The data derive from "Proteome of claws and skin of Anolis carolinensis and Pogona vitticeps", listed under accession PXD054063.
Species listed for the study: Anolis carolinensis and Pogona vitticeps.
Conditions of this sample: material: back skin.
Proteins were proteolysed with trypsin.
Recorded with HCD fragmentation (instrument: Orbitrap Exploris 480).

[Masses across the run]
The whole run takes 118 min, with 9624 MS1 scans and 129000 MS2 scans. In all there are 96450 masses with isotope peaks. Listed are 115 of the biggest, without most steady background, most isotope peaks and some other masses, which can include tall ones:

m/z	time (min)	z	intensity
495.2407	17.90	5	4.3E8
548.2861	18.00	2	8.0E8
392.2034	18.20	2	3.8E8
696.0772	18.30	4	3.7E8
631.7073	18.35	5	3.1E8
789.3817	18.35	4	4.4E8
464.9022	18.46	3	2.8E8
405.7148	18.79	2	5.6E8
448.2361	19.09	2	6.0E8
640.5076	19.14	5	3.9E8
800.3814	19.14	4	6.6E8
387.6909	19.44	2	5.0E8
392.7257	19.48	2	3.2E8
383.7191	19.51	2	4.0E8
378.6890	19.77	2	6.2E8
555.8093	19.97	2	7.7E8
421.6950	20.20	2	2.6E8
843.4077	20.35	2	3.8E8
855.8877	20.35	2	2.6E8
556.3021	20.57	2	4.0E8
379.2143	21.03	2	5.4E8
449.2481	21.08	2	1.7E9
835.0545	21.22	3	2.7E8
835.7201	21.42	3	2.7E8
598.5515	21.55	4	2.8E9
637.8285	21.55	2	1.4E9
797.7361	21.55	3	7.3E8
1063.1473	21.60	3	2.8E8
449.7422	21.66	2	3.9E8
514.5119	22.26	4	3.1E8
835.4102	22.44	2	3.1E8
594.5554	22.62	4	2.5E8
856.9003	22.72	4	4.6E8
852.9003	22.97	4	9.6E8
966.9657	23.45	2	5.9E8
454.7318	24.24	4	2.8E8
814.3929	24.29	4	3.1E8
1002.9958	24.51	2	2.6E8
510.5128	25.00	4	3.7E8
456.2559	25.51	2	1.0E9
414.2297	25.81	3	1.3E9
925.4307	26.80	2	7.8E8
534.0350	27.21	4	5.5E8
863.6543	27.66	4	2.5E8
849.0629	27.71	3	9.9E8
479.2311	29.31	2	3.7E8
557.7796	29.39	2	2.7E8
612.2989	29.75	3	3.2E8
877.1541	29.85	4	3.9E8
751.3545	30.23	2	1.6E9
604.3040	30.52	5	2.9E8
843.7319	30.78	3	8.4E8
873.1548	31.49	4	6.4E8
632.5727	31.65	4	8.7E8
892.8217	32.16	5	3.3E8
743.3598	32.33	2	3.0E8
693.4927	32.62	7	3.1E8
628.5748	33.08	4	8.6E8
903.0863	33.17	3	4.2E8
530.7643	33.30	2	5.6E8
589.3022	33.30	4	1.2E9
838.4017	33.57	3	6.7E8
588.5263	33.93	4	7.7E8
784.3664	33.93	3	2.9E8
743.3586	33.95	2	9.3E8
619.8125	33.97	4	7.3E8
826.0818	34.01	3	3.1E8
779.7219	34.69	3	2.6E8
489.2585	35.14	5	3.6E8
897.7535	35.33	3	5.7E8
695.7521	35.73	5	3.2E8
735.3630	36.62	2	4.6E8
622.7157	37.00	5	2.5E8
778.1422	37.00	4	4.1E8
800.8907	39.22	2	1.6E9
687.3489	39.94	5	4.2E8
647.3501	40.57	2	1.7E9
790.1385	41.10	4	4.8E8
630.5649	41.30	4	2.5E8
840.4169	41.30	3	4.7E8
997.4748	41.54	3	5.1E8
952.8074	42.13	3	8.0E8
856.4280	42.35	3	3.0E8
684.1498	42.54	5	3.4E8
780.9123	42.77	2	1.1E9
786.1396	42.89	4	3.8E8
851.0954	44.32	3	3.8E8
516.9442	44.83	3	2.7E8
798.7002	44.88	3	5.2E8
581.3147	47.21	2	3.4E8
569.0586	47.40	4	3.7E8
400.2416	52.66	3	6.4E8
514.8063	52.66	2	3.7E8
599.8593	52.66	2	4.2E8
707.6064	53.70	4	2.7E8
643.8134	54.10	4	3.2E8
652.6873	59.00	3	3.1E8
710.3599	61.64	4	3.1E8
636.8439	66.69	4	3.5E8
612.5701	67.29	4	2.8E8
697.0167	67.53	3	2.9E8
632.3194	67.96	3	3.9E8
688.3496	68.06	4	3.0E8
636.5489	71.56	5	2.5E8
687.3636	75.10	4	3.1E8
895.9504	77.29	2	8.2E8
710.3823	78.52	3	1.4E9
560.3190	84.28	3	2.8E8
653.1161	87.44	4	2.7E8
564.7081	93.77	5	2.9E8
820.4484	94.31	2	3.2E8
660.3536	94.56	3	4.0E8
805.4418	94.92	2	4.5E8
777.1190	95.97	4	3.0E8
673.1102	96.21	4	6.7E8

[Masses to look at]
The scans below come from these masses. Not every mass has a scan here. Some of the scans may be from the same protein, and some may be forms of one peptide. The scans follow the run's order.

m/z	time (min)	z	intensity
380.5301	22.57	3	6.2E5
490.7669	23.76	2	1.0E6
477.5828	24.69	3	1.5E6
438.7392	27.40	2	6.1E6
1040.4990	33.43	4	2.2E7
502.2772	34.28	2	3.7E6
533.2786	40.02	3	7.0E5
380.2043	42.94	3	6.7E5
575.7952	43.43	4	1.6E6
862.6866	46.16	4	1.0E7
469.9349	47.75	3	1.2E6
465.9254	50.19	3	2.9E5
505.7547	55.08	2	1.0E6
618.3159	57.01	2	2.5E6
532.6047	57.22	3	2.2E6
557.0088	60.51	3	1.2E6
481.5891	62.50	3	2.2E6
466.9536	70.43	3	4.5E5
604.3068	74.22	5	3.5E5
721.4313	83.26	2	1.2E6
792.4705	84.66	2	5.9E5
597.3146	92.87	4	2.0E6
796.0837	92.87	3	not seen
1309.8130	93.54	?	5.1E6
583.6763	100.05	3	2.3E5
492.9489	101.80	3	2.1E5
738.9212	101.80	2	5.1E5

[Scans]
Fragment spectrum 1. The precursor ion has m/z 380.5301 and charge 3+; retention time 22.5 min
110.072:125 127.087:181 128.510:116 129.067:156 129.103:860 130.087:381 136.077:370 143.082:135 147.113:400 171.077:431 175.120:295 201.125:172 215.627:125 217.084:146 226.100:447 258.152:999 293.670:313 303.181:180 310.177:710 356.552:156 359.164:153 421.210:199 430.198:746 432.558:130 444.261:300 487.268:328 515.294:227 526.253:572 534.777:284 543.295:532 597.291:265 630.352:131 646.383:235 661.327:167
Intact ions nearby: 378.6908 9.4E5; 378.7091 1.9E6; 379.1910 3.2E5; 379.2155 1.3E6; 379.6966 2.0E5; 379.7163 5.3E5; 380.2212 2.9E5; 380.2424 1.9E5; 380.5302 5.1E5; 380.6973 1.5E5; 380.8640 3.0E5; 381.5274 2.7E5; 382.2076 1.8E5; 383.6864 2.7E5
Marked peaks:
m/z 147.11: y1 +K
m/z 310.18: y2 +Y
m/z 526.25: y4 +SE
m/z 597.29: y5 +A
m/z 534.78: y9++
m/z 430.20: b4
m/z 543.30: b5 +I
m/z 129.10: y1-H2O
m/z 130.09: y1-NH3
m/z 421.21: y3-H2O
m/z 515.29: a5
m/z 217.08: internal SE
m/z 136.08: immonium Y
First choice: ASRDIASEYK
ID confidence: very high

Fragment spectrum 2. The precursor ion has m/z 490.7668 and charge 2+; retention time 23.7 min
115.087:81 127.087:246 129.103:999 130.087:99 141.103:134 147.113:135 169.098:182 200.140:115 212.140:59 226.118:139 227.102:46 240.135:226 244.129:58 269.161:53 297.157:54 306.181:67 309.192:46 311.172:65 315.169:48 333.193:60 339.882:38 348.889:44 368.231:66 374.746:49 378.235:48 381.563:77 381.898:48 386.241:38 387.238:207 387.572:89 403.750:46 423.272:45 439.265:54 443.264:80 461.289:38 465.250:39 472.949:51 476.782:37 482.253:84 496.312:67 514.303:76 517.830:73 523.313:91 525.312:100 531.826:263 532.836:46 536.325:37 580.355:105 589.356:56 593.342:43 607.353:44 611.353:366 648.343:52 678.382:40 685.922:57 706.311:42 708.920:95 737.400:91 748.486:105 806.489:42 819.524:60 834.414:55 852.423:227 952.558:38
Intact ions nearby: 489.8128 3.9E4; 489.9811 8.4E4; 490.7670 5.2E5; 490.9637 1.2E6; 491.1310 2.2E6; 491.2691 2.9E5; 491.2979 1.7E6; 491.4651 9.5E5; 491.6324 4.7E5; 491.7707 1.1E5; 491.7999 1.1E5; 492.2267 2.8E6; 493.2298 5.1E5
Marked peaks:
m/z 147.11: y1 +K
m/z 333.19: y2 +W
m/z 461.29: y3 +K
m/z 737.40: y5 +FE
m/z 852.42: y6 +D
m/z 244.13: b2 +KD
m/z 648.34: b5 +FEK
m/z 834.41: b6 +W
m/z 129.10: y1-H2O
m/z 130.09: y1-NH3
m/z 226.12: b2-H2O
m/z 227.10: b2-NH3
m/z 482.25: parent-NH3++
First choice: KDFEKWK
ID confidence: very high

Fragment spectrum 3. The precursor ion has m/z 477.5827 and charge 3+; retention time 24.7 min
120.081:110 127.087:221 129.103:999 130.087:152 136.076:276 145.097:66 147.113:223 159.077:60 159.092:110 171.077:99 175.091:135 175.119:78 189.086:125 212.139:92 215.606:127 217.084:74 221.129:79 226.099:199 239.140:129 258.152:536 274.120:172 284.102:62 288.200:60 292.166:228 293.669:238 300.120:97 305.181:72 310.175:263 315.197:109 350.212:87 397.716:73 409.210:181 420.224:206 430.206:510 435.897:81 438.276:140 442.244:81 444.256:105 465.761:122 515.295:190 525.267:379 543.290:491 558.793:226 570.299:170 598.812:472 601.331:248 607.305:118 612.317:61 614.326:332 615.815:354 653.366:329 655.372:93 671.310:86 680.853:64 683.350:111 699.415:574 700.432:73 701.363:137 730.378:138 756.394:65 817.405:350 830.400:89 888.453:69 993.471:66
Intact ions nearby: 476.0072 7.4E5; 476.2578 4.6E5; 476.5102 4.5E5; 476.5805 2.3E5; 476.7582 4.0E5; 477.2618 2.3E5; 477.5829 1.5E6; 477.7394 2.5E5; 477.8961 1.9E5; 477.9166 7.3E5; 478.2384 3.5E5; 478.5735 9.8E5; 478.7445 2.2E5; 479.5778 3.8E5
Against scan 1, this peptide measures about 291.16 Da heavier. Shared peaks include that scan's b4, b5, y1 and y2. Shifted by that mass: scan 1's y4 to 817.41 (y6 here), y5 to 888.45 (y7 here).
Marked peaks:
m/z 147.11: y1 +K
m/z 310.18: y2 +Y
m/z 438.28: y3 +K
m/z 601.33: y4 +Y
m/z 730.38: y5 +E
m/z 817.41: y6 +S
m/z 409.21: y6++
m/z 888.45: y7 +A
m/z 558.79: y9++ +DI
m/z 159.08: b2 +AS
m/z 430.21: b4 +RD
m/z 215.61: b4++
m/z 543.29: b5 +I
m/z 614.33: b6 +A
m/z 701.36: b7 +S
m/z 830.40: b8 +E
m/z 993.47: b9 +Y
m/z 129.10: y1-H2O
m/z 130.09: y1-NH3
m/z 292.17: y2-H2O
m/z 683.35: b7-H2O
m/z 515.30: a5
m/z 136.08: immonium Y
First choice: ASRDIASEYKYK
ID confidence: very high

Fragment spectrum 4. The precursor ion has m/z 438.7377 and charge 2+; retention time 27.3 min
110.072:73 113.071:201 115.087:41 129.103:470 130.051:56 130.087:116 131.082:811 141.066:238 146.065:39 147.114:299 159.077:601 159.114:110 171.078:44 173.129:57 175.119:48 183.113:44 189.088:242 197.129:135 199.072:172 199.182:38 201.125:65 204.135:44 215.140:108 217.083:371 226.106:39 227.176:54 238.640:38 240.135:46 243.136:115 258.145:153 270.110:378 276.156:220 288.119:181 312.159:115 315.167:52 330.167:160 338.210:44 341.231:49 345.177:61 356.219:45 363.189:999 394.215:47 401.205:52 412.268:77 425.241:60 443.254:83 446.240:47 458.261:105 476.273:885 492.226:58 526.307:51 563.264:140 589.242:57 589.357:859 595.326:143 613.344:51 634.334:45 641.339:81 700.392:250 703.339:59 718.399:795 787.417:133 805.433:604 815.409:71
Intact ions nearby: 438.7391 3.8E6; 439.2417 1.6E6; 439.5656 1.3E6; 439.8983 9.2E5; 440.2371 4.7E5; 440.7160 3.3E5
Marked peaks:
m/z 147.11: y1 +K
m/z 276.16: y2 +E
m/z 363.19: y3 +S
m/z 476.27: y4 +L
m/z 238.64: y4++
m/z 589.36: y5 +I
m/z 718.40: y6 +E
m/z 805.43: y7 +S
m/z 159.08: b2 +AS
m/z 288.12: b3 +E
m/z 401.21: b4 +I
m/z 129.10: y1-H2O
m/z 130.09: y1-NH3
m/z 258.15: y2-H2O
m/z 345.18: y3-H2O
m/z 458.26: y4-H2O
m/z 700.39: y6-H2O
m/z 787.42: y7-H2O
m/z 394.22: y7-H2O++
m/z 141.07: b2-H2O
m/z 270.11: b3-H2O
m/z 131.08: a2
m/z 173.13: internal LS-CO
m/z 183.11: internal LS-H2O
m/z 189.09: internal SE-CO
m/z 199.07: internal SE-H2O
m/z 199.18: internal IL-CO
m/z 201.13: internal LS
m/z 215.14: internal EI-CO
m/z 217.08: internal SE
m/z 227.18: internal IL
m/z 243.14: internal EI
m/z 312.16: internal SEI-H2O
m/z 330.17: internal SEI
m/z 338.21: internal EIL-H2O
m/z 356.22: internal EIL
m/z 443.25: internal SEIL
First choice: ASEILSEK
ID confidence: very high

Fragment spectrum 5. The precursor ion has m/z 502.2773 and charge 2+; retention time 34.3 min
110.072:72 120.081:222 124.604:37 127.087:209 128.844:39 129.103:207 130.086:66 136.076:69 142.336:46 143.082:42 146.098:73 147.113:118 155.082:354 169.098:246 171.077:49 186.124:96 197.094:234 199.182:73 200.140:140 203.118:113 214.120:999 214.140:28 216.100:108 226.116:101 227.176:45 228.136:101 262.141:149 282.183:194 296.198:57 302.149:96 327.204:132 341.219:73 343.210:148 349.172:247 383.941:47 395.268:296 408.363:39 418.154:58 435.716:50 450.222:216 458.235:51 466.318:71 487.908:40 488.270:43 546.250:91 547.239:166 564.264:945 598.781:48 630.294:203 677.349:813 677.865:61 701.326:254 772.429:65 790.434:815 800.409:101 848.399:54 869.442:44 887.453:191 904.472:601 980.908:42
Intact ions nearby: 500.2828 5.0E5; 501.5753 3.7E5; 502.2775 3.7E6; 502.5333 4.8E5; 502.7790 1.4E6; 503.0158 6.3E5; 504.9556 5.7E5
Marked peaks:
m/z 147.11: y1 +K
m/z 262.14: y2 +D
m/z 349.17: y3 +S
m/z 450.22: y4 +T
m/z 564.26: y5 +N
m/z 677.35: y6 +I
m/z 790.43: y7 +L
m/z 904.47: y8 +N
m/z 214.12: b2 +VN
m/z 327.20: b3 +L
m/z 129.10: y1-H2O
m/z 130.09: y1-NH3
m/z 546.25: y5-H2O
m/z 547.24: y5-NH3
m/z 772.43: y7-H2O
m/z 887.45: y8-NH3
m/z 197.09: b2-NH3
m/z 186.12: a2
m/z 199.18: internal LI-CO
m/z 200.14: internal NL-CO
m/z 216.10: internal NT
m/z 227.18: internal LI
m/z 228.14: internal NL
m/z 341.22: internal NLI
First choice: VNLINTSDK
ID confidence: very high

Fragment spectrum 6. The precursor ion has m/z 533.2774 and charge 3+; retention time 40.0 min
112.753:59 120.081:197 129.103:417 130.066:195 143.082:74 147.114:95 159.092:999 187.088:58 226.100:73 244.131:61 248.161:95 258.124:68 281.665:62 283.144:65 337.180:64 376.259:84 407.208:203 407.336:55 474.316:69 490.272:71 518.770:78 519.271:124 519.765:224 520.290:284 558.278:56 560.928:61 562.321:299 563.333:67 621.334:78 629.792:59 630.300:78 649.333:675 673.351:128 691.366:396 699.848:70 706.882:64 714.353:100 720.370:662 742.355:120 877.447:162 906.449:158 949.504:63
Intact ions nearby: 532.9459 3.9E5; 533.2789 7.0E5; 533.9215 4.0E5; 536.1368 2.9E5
Marked peaks:
m/z 147.11: y1 +K
m/z 248.16: y2 +T
m/z 376.26: y3 +K
m/z 562.32: y5 +AD
m/z 281.67: y5++
m/z 691.37: y6 +E
m/z 877.45: y7 +W
m/z 407.21: b3 +RSY
m/z 520.29: b4 +I
m/z 649.33: b5 +E
m/z 720.37: b6 +A
m/z 906.45: b7 +W
m/z 129.10: y1-H2O
m/z 673.35: y6-H2O
m/z 337.18: y6-H2O++
m/z 244.13: internal DK
m/z 258.12: internal AW
m/z 159.09: immonium W
First choice: RSYIEAWEADKTK as its M+1 isotope
ID confidence: very high

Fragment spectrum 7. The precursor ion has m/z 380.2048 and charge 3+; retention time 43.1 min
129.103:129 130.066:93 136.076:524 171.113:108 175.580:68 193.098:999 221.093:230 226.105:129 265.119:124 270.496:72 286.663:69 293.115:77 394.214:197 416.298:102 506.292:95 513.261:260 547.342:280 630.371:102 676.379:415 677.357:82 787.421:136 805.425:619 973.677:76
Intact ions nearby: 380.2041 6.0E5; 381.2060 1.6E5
Marked peaks:
m/z 416.30: y3 +LRK
m/z 547.34: y4 +M
m/z 676.38: y5 +E
m/z 805.43: y6 +E
m/z 513.26: y8++ +GY
m/z 171.11: b2 +LG
m/z 129.10: y1-H2O
m/z 787.42: y6-H2O
m/z 394.21: y6-H2O++
m/z 193.10: internal GY-CO
m/z 221.09: internal GY
m/z 265.12: internal YE-CO
m/z 293.12: internal YE
m/z 136.08: immonium Y
First choice: LGYEEMLRK
ID confidence: very high

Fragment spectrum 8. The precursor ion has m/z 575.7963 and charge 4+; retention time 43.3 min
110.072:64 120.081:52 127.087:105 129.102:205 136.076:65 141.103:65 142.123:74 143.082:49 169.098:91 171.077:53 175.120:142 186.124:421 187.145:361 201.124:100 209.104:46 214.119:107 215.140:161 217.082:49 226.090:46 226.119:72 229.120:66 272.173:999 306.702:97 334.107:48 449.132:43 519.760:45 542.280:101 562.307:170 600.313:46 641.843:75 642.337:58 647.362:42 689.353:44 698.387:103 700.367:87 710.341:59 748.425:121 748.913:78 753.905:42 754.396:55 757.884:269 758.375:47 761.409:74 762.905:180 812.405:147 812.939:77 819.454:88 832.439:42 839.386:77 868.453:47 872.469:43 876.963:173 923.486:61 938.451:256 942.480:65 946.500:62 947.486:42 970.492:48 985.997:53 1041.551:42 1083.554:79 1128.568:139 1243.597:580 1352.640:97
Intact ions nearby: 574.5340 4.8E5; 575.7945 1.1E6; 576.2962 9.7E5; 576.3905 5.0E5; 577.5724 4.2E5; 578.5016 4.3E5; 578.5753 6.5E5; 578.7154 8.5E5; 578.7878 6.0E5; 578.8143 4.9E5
Marked peaks:
m/z 175.12: y1 +R
m/z 647.36: y5
m/z 761.41: y6 +N
m/z 832.44: y7 +A
m/z 946.50: y8 +N
m/z 1083.55: y9 +H
m/z 542.28: y9++
m/z 641.84: y11++ +AK
m/z 698.39: y12++ +L
m/z 762.91: y13++ +E
m/z 819.45: y14++ +I
m/z 876.96: y15++ +D
m/z 942.48: y16++ +M
m/z 986.00: y17++ +S
m/z 215.14: b2 +LT
m/z 753.91: y13-H2O++
m/z 754.40: y13-NH3++
m/z 868.45: y15-NH3++
m/z 600.31: b11-H2O++
m/z 187.15: a2
m/z 334.11: internal DSM
m/z 449.13: internal DSMD
m/z 110.07: immonium H
First choice: LTDSMDIELAKHNANVMNKR
ID confidence: very high

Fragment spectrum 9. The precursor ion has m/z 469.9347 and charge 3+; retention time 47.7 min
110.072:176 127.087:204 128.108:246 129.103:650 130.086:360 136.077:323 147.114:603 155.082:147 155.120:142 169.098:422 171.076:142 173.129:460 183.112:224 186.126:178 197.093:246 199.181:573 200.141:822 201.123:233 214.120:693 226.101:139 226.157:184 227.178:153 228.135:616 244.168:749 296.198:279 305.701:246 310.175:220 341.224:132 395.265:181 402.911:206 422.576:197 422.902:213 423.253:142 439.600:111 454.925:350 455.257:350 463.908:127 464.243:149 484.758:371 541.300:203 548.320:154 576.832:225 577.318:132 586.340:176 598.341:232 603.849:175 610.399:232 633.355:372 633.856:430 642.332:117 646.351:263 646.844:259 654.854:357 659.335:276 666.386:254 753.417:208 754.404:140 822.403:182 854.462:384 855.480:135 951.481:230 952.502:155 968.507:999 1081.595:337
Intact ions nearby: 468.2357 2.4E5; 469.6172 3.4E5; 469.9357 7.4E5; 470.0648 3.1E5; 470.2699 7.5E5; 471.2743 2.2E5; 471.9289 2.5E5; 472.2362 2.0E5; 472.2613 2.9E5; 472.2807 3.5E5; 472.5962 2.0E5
Against scan 5, this peptide measures about 404.24 Da heavier. Recurring here: scan 5's b2 and y1. Moved by the same mass: that scan's y2 to 666.39 (y5 here), y3 to 753.42 (y6 here), y4 to 854.46 (y7 here), y5 to 968.51 (y8 here), y6 to 1081.60 (y9 here).
Marked peaks:
m/z 147.11: y1 +K
m/z 310.18: y2 +Y
m/z 666.39: y5 +DKL
m/z 753.42: y6 +S
m/z 854.46: y7 +T
m/z 968.51: y8 +N
m/z 484.76: y8++
m/z 1081.60: y9 +I
m/z 541.30: y9++
m/z 654.85: y11++ +NL
m/z 214.12: b2 +VN
m/z 129.10: y1-H2O
m/z 130.09: y1-NH3
m/z 951.48: y8-NH3
m/z 646.35: y11-NH3++
m/z 197.09: b2-NH3
m/z 186.13: a2
m/z 136.08: immonium Y
First choice: VNLINTSDKLYK
ID confidence: very high

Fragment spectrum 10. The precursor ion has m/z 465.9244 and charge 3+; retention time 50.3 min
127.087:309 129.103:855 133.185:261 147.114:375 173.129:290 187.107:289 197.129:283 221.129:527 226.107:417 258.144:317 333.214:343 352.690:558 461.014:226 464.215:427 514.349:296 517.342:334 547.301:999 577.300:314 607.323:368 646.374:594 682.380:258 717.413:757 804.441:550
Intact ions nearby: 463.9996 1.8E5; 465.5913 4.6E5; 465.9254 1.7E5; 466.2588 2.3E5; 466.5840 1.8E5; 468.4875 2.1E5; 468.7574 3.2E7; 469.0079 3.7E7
Marked peaks:
m/z 147.11: y1 +K
m/z 333.21: y3 +SV
m/z 517.34: y5 +AI
m/z 646.37: y6 +E
m/z 717.41: y7 +A
m/z 464.22: b4
m/z 577.30: b5 +L
m/z 129.10: y1-H2O
First choice: KGYDLTAEAISVK as its M+1 isotope
ID confidence: very high

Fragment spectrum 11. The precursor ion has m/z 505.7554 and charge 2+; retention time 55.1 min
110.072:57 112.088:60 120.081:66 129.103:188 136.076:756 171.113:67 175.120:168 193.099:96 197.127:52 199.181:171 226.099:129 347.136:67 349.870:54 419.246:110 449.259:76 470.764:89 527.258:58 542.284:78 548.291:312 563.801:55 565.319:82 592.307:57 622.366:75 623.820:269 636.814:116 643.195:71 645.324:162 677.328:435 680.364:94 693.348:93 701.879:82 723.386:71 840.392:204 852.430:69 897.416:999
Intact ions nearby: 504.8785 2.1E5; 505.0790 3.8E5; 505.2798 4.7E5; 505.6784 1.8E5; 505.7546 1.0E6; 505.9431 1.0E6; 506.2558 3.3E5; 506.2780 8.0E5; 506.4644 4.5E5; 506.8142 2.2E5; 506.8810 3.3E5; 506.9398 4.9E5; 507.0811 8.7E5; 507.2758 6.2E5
Relative to scan 7, the neutral mass is about 128.10 Da lighter. Shared peaks include scan 7's b2. Shifted by that mass: scan 7's y4 to 419.25 (y3 here), y5 to 548.29 (y4 here), y6 to 677.33 (y5 here).
Marked peaks:
m/z 175.12: y1 +R
m/z 419.25: y3 +ML
m/z 548.29: y4 +E
m/z 677.33: y5 +E
m/z 840.39: y6 +Y
m/z 897.42: y7 +G
m/z 171.11: b2 +LG
m/z 112.09: immonium R-NH3
m/z 136.08: immonium Y
First choice: LGYEEMLR
ID confidence: very high

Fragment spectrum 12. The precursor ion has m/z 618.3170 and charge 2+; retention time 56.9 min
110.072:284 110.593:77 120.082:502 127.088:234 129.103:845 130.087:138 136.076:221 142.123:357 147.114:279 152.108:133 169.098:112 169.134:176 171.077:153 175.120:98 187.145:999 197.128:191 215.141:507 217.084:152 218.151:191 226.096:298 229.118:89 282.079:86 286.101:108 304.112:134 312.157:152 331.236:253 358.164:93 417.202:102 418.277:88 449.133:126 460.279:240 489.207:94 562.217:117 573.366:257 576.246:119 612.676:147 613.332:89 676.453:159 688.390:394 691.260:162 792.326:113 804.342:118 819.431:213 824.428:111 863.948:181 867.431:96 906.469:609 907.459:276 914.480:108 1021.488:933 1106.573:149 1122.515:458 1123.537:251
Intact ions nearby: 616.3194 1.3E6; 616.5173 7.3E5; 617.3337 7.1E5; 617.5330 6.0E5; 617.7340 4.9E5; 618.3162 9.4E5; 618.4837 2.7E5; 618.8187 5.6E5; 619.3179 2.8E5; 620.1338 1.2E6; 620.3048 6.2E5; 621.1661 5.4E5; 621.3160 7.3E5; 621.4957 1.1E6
Marked peaks:
m/z 147.11: y1 +K
m/z 218.15: y2 +A
m/z 331.24: y3 +L
m/z 460.28: y4 +E
m/z 573.37: y5 +I
m/z 688.39: y6 +D
m/z 819.43: y7 +M
m/z 906.47: y8 +S
m/z 1021.49: y9 +D
m/z 215.14: b2 +LT
m/z 417.20: b4 +DS
m/z 129.10: y1-H2O
m/z 130.09: y1-NH3
m/z 197.13: b2-H2O
m/z 312.16: b3-H2O
m/z 187.15: a2
m/z 217.08: internal TD
m/z 229.12: internal DI
m/z 358.16: internal DIE
m/z 449.13: internal DSMD
m/z 489.21: internal MDIE
First choice: LTDSMDIELAK
ID confidence: very high

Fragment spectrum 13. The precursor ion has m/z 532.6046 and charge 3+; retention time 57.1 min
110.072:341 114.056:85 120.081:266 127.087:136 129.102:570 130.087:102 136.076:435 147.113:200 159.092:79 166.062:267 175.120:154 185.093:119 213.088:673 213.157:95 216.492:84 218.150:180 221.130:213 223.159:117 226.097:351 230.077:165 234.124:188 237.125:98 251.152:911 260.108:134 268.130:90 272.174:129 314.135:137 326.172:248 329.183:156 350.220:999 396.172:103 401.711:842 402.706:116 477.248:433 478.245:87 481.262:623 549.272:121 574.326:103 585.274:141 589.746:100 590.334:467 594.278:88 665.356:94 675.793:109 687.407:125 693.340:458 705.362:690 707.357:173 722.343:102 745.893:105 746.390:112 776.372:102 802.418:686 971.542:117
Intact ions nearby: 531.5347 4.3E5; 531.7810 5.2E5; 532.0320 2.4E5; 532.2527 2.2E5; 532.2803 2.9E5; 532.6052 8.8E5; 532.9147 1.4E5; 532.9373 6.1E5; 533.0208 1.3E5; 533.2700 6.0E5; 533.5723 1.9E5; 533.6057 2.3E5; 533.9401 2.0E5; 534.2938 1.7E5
Marked peaks:
m/z 147.11: y1 +K
m/z 218.15: y2 +A
m/z 477.25: y4 +MQ
m/z 590.33: y5 +I
m/z 705.36: y6 +D
m/z 802.42: y7 +P
m/z 401.71: y7++
m/z 251.15: b2 +IH
m/z 350.22: b3 +V
m/z 481.26: b4 +M
m/z 693.34: b6 +PD
m/z 129.10: y1-H2O
m/z 130.09: y1-NH3
m/z 329.18: y3-NH3
m/z 549.27: y10-H2O++
m/z 776.37: b7-H2O
m/z 223.16: a2
m/z 185.09: internal PD-CO
m/z 213.09: internal PD
m/z 260.11: internal MQ
m/z 314.14: internal PDT
m/z 326.17: internal PDI
m/z 585.27: internal PDIMQ
m/z 110.07: immonium H
First choice: IHVMPDTPDIMQAK
ID confidence: very high

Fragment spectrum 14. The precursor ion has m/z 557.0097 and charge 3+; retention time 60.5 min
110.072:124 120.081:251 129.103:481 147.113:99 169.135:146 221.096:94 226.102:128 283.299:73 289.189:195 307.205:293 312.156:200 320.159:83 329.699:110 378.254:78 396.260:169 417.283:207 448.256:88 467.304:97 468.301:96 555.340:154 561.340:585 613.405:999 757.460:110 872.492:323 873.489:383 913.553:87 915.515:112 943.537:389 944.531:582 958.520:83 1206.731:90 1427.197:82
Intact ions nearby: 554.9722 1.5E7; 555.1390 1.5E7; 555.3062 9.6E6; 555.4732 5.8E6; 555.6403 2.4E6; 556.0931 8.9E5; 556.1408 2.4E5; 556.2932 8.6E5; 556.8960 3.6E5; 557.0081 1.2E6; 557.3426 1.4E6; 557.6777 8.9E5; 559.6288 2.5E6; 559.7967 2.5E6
Marked peaks:
m/z 147.11: y1 +K
m/z 289.19: y3 +AA
m/z 417.28: y4 +K
m/z 613.41: y6 +PV
m/z 307.21: y6++
m/z 448.26: b4
m/z 561.34: b5 +L
m/z 329.70: b6++ +P
m/z 757.46: b7 +V
m/z 872.49: b8 +D
m/z 943.54: b9 +A
m/z 129.10: y1-H2O
m/z 312.16: internal PVD
m/z 320.16: internal GYV
m/z 396.26: internal PVKA
First choice: KGYVLPVDAIPVKAAK
ID confidence: very high

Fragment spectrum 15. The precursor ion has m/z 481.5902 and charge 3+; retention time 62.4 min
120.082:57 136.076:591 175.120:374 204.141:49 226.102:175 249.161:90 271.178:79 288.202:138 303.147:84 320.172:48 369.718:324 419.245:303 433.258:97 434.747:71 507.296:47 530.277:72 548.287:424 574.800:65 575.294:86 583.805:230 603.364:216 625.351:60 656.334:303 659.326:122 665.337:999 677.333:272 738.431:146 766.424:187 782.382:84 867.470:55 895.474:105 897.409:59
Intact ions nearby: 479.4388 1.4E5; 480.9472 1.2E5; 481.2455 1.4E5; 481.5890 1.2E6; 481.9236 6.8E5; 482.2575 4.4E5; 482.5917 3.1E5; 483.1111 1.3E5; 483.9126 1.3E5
Relative to scan 11, the neutral mass is about 432.25 Da heavier. The peaks in common include that scan's y1, y3, y4, y5 and y7. Moved by the same mass: scan 11's b2 to 603.36 (b5 here).
Marked peaks:
m/z 175.12: y1 +R
m/z 288.20: y2 +L
m/z 419.25: y3 +M
m/z 548.29: y4 +E
m/z 677.33: y5 +E
m/z 897.41: y7 +GY
m/z 583.81: y9++ +RL
m/z 665.34: y10++ +Y
m/z 433.26: b3 +LYR
m/z 603.36: b5 +LG
m/z 766.42: b6 +Y
m/z 895.47: b7 +E
m/z 271.18: y2-NH3
m/z 530.28: y4-H2O
m/z 659.33: y5-H2O
m/z 574.80: y9-H2O++
m/z 575.29: y9-NH3++
m/z 656.33: y10-H2O++
m/z 249.16: a2
m/z 738.43: a6
m/z 867.47: a7
m/z 320.17: internal YR
m/z 136.08: immonium Y
First choice: LYRLGYEEMLR
ID confidence: very high

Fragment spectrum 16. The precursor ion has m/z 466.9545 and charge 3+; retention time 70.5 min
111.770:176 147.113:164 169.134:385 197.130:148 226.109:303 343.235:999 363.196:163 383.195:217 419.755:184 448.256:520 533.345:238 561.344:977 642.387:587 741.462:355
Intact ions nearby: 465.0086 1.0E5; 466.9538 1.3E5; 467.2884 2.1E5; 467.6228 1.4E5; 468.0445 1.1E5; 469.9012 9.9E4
Compared with scan 14, this peptide measures about 270.17 Da lighter. Recurring here: that scan's b4, b5 and y1. Moved by the same mass: scan 14's y6 to 343.24 (y3 here).
Marked peaks:
m/z 147.11: y1 +K
m/z 343.24: y3 +PV
m/z 642.39: y6 +DAI
m/z 741.46: y7 +V
m/z 419.76: y8++ +P
m/z 448.26: b4
m/z 561.34: b5 +L
m/z 533.35: a5
m/z 169.13: internal PV-CO
m/z 197.13: internal PV
m/z 383.20: internal PVDA
First choice: KGYVLPVDAIPVK
ID confidence: very high

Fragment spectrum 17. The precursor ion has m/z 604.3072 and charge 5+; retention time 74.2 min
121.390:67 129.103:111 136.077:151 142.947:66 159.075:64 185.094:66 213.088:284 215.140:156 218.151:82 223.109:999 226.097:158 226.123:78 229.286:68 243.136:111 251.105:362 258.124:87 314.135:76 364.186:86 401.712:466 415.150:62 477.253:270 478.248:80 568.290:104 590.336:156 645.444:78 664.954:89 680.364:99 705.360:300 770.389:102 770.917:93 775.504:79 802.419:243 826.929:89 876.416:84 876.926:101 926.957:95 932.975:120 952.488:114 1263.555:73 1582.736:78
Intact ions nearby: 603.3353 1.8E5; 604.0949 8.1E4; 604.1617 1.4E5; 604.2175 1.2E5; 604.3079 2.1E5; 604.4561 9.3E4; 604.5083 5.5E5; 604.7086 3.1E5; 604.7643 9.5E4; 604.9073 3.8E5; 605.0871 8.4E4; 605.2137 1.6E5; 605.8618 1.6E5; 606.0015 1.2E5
Compared with scan 13, the neutral mass is about 1421.71 Da heavier. Shared peaks include scan 13's y2, y4, y5, y6, y7 and y7++.
Marked peaks:
m/z 218.15: y2 +AK
m/z 477.25: y4 +MQ
m/z 590.34: y5 +I
m/z 705.36: y6 +D
m/z 802.42: y7 +P
m/z 401.71: y7++
m/z 251.11: b2 +SY
m/z 364.19: b3 +I
m/z 129.10: y1-H2O
m/z 223.11: a2
m/z 185.09: internal PD-CO
m/z 213.09: internal PD
m/z 215.14: internal IE-CO
m/z 243.14: internal IE
m/z 258.12: internal AW
m/z 314.14: internal PDT
m/z 136.08: immonium Y
First choice: SYIEAWEADKTKIHVMPDTPDIMQAK
ID confidence: high

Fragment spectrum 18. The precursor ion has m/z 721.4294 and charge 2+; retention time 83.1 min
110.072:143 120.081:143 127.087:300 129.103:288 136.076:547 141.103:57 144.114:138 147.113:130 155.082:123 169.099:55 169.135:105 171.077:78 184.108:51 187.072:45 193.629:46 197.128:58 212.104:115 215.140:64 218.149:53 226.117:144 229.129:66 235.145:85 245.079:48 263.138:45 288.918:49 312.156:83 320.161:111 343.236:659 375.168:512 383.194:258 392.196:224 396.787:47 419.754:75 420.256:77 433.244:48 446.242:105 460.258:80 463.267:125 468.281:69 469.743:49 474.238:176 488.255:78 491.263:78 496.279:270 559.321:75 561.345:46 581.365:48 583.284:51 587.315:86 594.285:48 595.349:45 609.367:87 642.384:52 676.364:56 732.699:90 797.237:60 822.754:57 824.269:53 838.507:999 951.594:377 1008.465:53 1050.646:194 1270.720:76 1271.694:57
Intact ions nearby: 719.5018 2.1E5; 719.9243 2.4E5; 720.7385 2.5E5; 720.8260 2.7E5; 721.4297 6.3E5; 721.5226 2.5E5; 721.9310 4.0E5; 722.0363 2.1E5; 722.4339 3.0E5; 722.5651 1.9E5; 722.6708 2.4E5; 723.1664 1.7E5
Compared with scan 16, the neutral mass is about 43.00 Da heavier. The peaks in common include that scan's y1, y3, y6 and y8++. Moved by the same mass: scan 16's b4 to 491.26.
Marked peaks:
m/z 147.11: y1 +K
m/z 343.24: y3 +PV
m/z 642.38: y6 +DAI
m/z 838.51: y8 +PV
m/z 419.75: y8++
m/z 951.59: y9 +L
m/z 1050.65: y10 +V
m/z 1270.72: y12 +GY
m/z 229.13: b2 +K[Carbamyl]G
m/z 392.20: b3 +Y
m/z 491.26: b4 +V
m/z 129.10: y1-H2O
m/z 212.10: b2-NH3
m/z 375.17: b3-NH3
m/z 474.24: b4-NH3
m/z 587.32: b5-NH3
m/z 144.11: a1
m/z 463.27: a4
m/z 169.14: internal PV-CO
m/z 187.07: internal DA
m/z 197.13: internal PV
m/z 235.15: internal YV-CO
m/z 263.14: internal YV
m/z 312.16: internal PVD
m/z 320.16: internal GYV
m/z 383.19: internal PVDA
m/z 433.24: internal GYVL
m/z 496.28: internal PVDAI
m/z 136.08: immonium Y
m/z 420.26: y8++ iso1
First choice: K[Carbamyl]GYVLPVDAIPVK
ID confidence: high

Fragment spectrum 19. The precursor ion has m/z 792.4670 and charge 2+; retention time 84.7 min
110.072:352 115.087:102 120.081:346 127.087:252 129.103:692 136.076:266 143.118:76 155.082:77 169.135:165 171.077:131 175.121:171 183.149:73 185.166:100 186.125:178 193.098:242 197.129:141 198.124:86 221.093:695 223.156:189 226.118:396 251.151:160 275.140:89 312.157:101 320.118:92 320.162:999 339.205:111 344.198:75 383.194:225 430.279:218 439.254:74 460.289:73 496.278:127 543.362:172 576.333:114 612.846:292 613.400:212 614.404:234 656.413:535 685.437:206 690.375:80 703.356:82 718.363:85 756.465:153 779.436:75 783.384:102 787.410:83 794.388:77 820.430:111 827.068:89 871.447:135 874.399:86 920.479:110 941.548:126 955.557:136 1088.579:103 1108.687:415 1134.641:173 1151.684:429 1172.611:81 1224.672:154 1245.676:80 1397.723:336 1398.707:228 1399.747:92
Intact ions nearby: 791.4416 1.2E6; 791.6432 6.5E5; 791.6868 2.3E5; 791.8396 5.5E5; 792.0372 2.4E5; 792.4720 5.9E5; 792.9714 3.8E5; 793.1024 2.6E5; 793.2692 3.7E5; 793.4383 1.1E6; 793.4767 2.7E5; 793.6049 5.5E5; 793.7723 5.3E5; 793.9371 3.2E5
Marked peaks:
m/z 460.29: y4
m/z 656.41: y6 +PV
m/z 955.56: y9 +DAI
m/z 1151.68: y11 +PV
m/z 221.09: b2 +GY
m/z 320.16: b3 +V
m/z 129.10: y1-H2O
m/z 193.10: a2
m/z 312.16: internal PVD
m/z 383.19: internal PVDA
m/z 496.28: internal PVDAI
m/z 136.08: immonium Y
First choice: GYVLPVDAIPVK[Carbamyl]AAK
ID confidence: very low

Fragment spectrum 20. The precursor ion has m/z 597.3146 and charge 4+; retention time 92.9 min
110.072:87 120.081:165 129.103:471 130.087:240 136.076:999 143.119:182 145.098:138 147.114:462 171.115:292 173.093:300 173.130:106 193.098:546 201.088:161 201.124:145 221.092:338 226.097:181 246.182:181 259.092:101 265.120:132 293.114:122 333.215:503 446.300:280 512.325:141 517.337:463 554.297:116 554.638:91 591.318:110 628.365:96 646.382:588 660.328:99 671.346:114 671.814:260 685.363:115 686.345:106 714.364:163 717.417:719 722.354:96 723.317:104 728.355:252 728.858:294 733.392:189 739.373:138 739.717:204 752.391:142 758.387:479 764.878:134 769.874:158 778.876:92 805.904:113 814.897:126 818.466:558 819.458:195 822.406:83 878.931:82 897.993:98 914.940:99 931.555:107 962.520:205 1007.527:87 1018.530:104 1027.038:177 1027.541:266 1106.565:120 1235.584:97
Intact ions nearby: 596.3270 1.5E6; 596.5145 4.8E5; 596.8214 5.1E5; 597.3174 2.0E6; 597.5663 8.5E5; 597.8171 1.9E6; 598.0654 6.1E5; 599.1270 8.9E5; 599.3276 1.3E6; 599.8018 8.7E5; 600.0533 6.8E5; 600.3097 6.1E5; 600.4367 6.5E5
Marked peaks:
m/z 147.11: y1 +K
m/z 246.18: y2 +V
m/z 333.22: y3 +S
m/z 446.30: y4 +I
m/z 517.34: y5 +A
m/z 646.38: y6 +E
m/z 717.42: y7 +A
m/z 818.47: y8 +T
m/z 931.56: y9 +L
m/z 897.99: y16++
m/z 962.52: y17++ +E
m/z 1027.04: y18++ +E
m/z 758.39: y20+++ +GY
m/z 171.12: b2 +LG
m/z 728.36: b12++
m/z 714.36: b19+++
m/z 129.10: y1-H2O
m/z 130.09: y1-NH3
m/z 628.37: y6-H2O
m/z 1018.53: b18-H2O++
m/z 143.12: a2
m/z 145.10: internal TA-CO
m/z 173.09: internal TA
m/z 173.13: internal IS-CO
m/z 193.10: internal GY-CO
m/z 201.09: internal AE
m/z 201.12: internal IS
m/z 221.09: internal GY
m/z 259.09: internal EE
m/z 265.12: internal YE-CO
m/z 293.11: internal YE
m/z 136.08: immonium Y
m/z 728.86: b12++ iso1
m/z 1027.54: y18++ iso1
First choice: LGYEEMLRKGYDLTAEAISVK
ID confidence: very high

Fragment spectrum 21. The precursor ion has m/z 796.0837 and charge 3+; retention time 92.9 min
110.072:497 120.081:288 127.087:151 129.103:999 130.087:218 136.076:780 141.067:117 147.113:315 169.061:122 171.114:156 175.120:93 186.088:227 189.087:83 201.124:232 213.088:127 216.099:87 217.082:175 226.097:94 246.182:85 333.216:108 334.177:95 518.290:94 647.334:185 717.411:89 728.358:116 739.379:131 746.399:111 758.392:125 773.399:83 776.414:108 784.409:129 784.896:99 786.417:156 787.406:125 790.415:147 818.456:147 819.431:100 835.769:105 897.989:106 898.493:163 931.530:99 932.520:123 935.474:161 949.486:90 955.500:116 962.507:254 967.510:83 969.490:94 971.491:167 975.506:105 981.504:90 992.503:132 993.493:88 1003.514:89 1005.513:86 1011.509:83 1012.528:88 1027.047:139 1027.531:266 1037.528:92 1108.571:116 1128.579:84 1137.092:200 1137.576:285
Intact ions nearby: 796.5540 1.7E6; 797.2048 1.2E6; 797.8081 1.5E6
The same neutral mass as scan 20, at another charge and at about the same time. The peaks in common include that scan's y2, y3, y7, y8, y16++, y17++, y18++ and y20+++.
Marked peaks:
m/z 147.11: y1 +K
m/z 246.18: y2 +V
m/z 333.22: y3 +S
m/z 717.41: y7
m/z 818.46: y8 +T
m/z 931.53: y9 +L
m/z 897.99: y16++
m/z 962.51: y17++ +E
m/z 1027.05: y18++ +E
m/z 1108.57: y19++ +Y
m/z 739.38: y19+++
m/z 1137.09: y20++ +G
m/z 758.39: y20+++
m/z 171.11: b2 +LG
m/z 334.18: b3 +Y
m/z 992.50: b8
m/z 728.36: b12++
m/z 784.90: b13++ +L
m/z 935.47: b16++ +TAE
m/z 1027.53: b18++ +AI
m/z 129.10: y1-H2O
m/z 130.09: y1-NH3
m/z 1128.58: y20-NH3++
m/z 790.42: parent-NH3+++
m/z 136.08: immonium Y
m/z 898.49: y16++ iso1
First choice: LGYEEMLRKGYDLTAEAISVK
ID confidence: very high

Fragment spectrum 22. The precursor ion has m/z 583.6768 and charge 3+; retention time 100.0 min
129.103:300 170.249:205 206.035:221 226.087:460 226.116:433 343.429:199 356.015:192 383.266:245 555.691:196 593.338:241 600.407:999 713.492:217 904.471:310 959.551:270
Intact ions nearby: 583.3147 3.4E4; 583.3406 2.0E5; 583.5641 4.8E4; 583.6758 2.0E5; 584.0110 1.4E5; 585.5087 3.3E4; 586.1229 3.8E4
Marked peaks:
m/z 600.41: y6
m/z 713.49: y7 +L
m/z 959.55: y9 +DM
m/z 593.34: b5
m/z 904.47: b8 +PVD
m/z 129.10: y1-H2O
m/z 383.27: internal LGVL
First choice: TKYISPVDMLGVLLAK as its M+1 isotope
ID confidence: high

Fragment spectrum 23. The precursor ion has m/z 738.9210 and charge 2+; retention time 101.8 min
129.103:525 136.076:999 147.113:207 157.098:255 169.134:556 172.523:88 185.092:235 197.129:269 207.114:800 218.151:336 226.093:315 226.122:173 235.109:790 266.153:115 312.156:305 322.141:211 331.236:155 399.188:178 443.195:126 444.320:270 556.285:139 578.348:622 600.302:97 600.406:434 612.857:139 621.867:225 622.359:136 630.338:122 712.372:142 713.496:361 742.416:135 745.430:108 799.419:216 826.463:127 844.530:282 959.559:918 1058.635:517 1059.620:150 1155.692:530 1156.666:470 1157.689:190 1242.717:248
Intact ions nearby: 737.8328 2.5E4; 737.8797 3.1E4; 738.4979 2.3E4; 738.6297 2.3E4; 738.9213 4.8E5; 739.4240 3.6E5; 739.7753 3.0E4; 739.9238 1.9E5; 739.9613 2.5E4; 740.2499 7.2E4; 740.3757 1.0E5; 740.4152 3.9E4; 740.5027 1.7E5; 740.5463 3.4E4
Marked peaks:
m/z 147.11: y1 +K
m/z 218.15: y2 +A
m/z 331.24: y3 +L
m/z 444.32: y4 +L
m/z 600.41: y6 +GV
m/z 713.50: y7 +L
m/z 844.53: y8 +M
m/z 959.56: y9 +D
m/z 1058.64: y10 +V
m/z 1155.69: y11 +P
m/z 578.35: y11++
m/z 1242.72: y12 +S
m/z 621.87: y12++
m/z 235.11: b2 +YA
m/z 322.14: b3 +S
m/z 129.10: y1-H2O
m/z 612.86: y12-H2O++
m/z 207.11: a2
m/z 157.10: internal GV
m/z 169.13: internal PV-CO
m/z 185.09: internal SP
m/z 197.13: internal PV
m/z 312.16: internal PVD
m/z 399.19: internal SPVD
m/z 443.20: internal PVDM
m/z 556.29: internal PVDML
m/z 136.08: immonium Y
First choice: YASPVDMLGVLLAK
ID confidence: high

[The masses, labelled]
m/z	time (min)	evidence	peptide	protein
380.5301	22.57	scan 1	ASRDIASEYK	NEB
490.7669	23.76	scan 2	KDFEKWK	NEB
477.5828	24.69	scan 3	ASRDIASEYKYK	NEB
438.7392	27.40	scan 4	ASEILSEK	NEB
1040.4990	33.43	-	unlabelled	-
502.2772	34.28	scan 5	VNLINTSDK	NEB
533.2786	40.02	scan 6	RSYIEAWEADKTK as its M+1 isotope	NEB
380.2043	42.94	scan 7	LGYEEMLRK	NEB
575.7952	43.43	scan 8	LTDSMDIELAKHNANVMNKR	NEB
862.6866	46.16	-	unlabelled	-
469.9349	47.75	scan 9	VNLINTSDKLYK	NEB
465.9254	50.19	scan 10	KGYDLTAEAISVK as its M+1 isotope	NEB
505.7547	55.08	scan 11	LGYEEMLR	NEB
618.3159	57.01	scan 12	LTDSMDIELAK	NEB
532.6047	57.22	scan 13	IHVMPDTPDIMQAK	NEB
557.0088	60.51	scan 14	KGYVLPVDAIPVKAAK	NEB
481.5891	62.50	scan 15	LYRLGYEEMLR	NEB
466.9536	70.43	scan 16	KGYVLPVDAIPVK	NEB
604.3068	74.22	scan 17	SYIEAWEADKTKIHVMPDTPDIMQAK	NEB
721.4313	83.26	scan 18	K[Carbamyl]GYVLPVDAIPVK	NEB
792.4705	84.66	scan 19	GYVLPVDAIPVK[Carbamyl]AAK (only a guess)	NEB, if the peptide is right
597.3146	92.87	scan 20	LGYEEMLRKGYDLTAEAISVK	NEB
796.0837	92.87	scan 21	LGYEEMLRKGYDLTAEAISVK	NEB
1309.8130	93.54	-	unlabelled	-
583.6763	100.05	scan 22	TKYISPVDMLGVLLAK as its M+1 isotope	NEB
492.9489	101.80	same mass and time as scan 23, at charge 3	YASPVDMLGVLLAK	NEB
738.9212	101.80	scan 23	YASPVDMLGVLLAK	NEB

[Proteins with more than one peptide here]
- Scans 1, 2, 3, 4, 5, 6, 7, 8, 9, 10, 11, 12, 13, 14, 15, 16, 17, 18, 20, 21, 22 and 23: 20 peptides of Nebulin isoform X1 (NEB, A0ABM5F1Q5). These scans cover residues 2212-2257, 2267-2290, 2344-2366, 2434-2441, 2501-2512, 2521-2548 and 2596-2609 of its 7282 residues. Scan 19 may belong here too.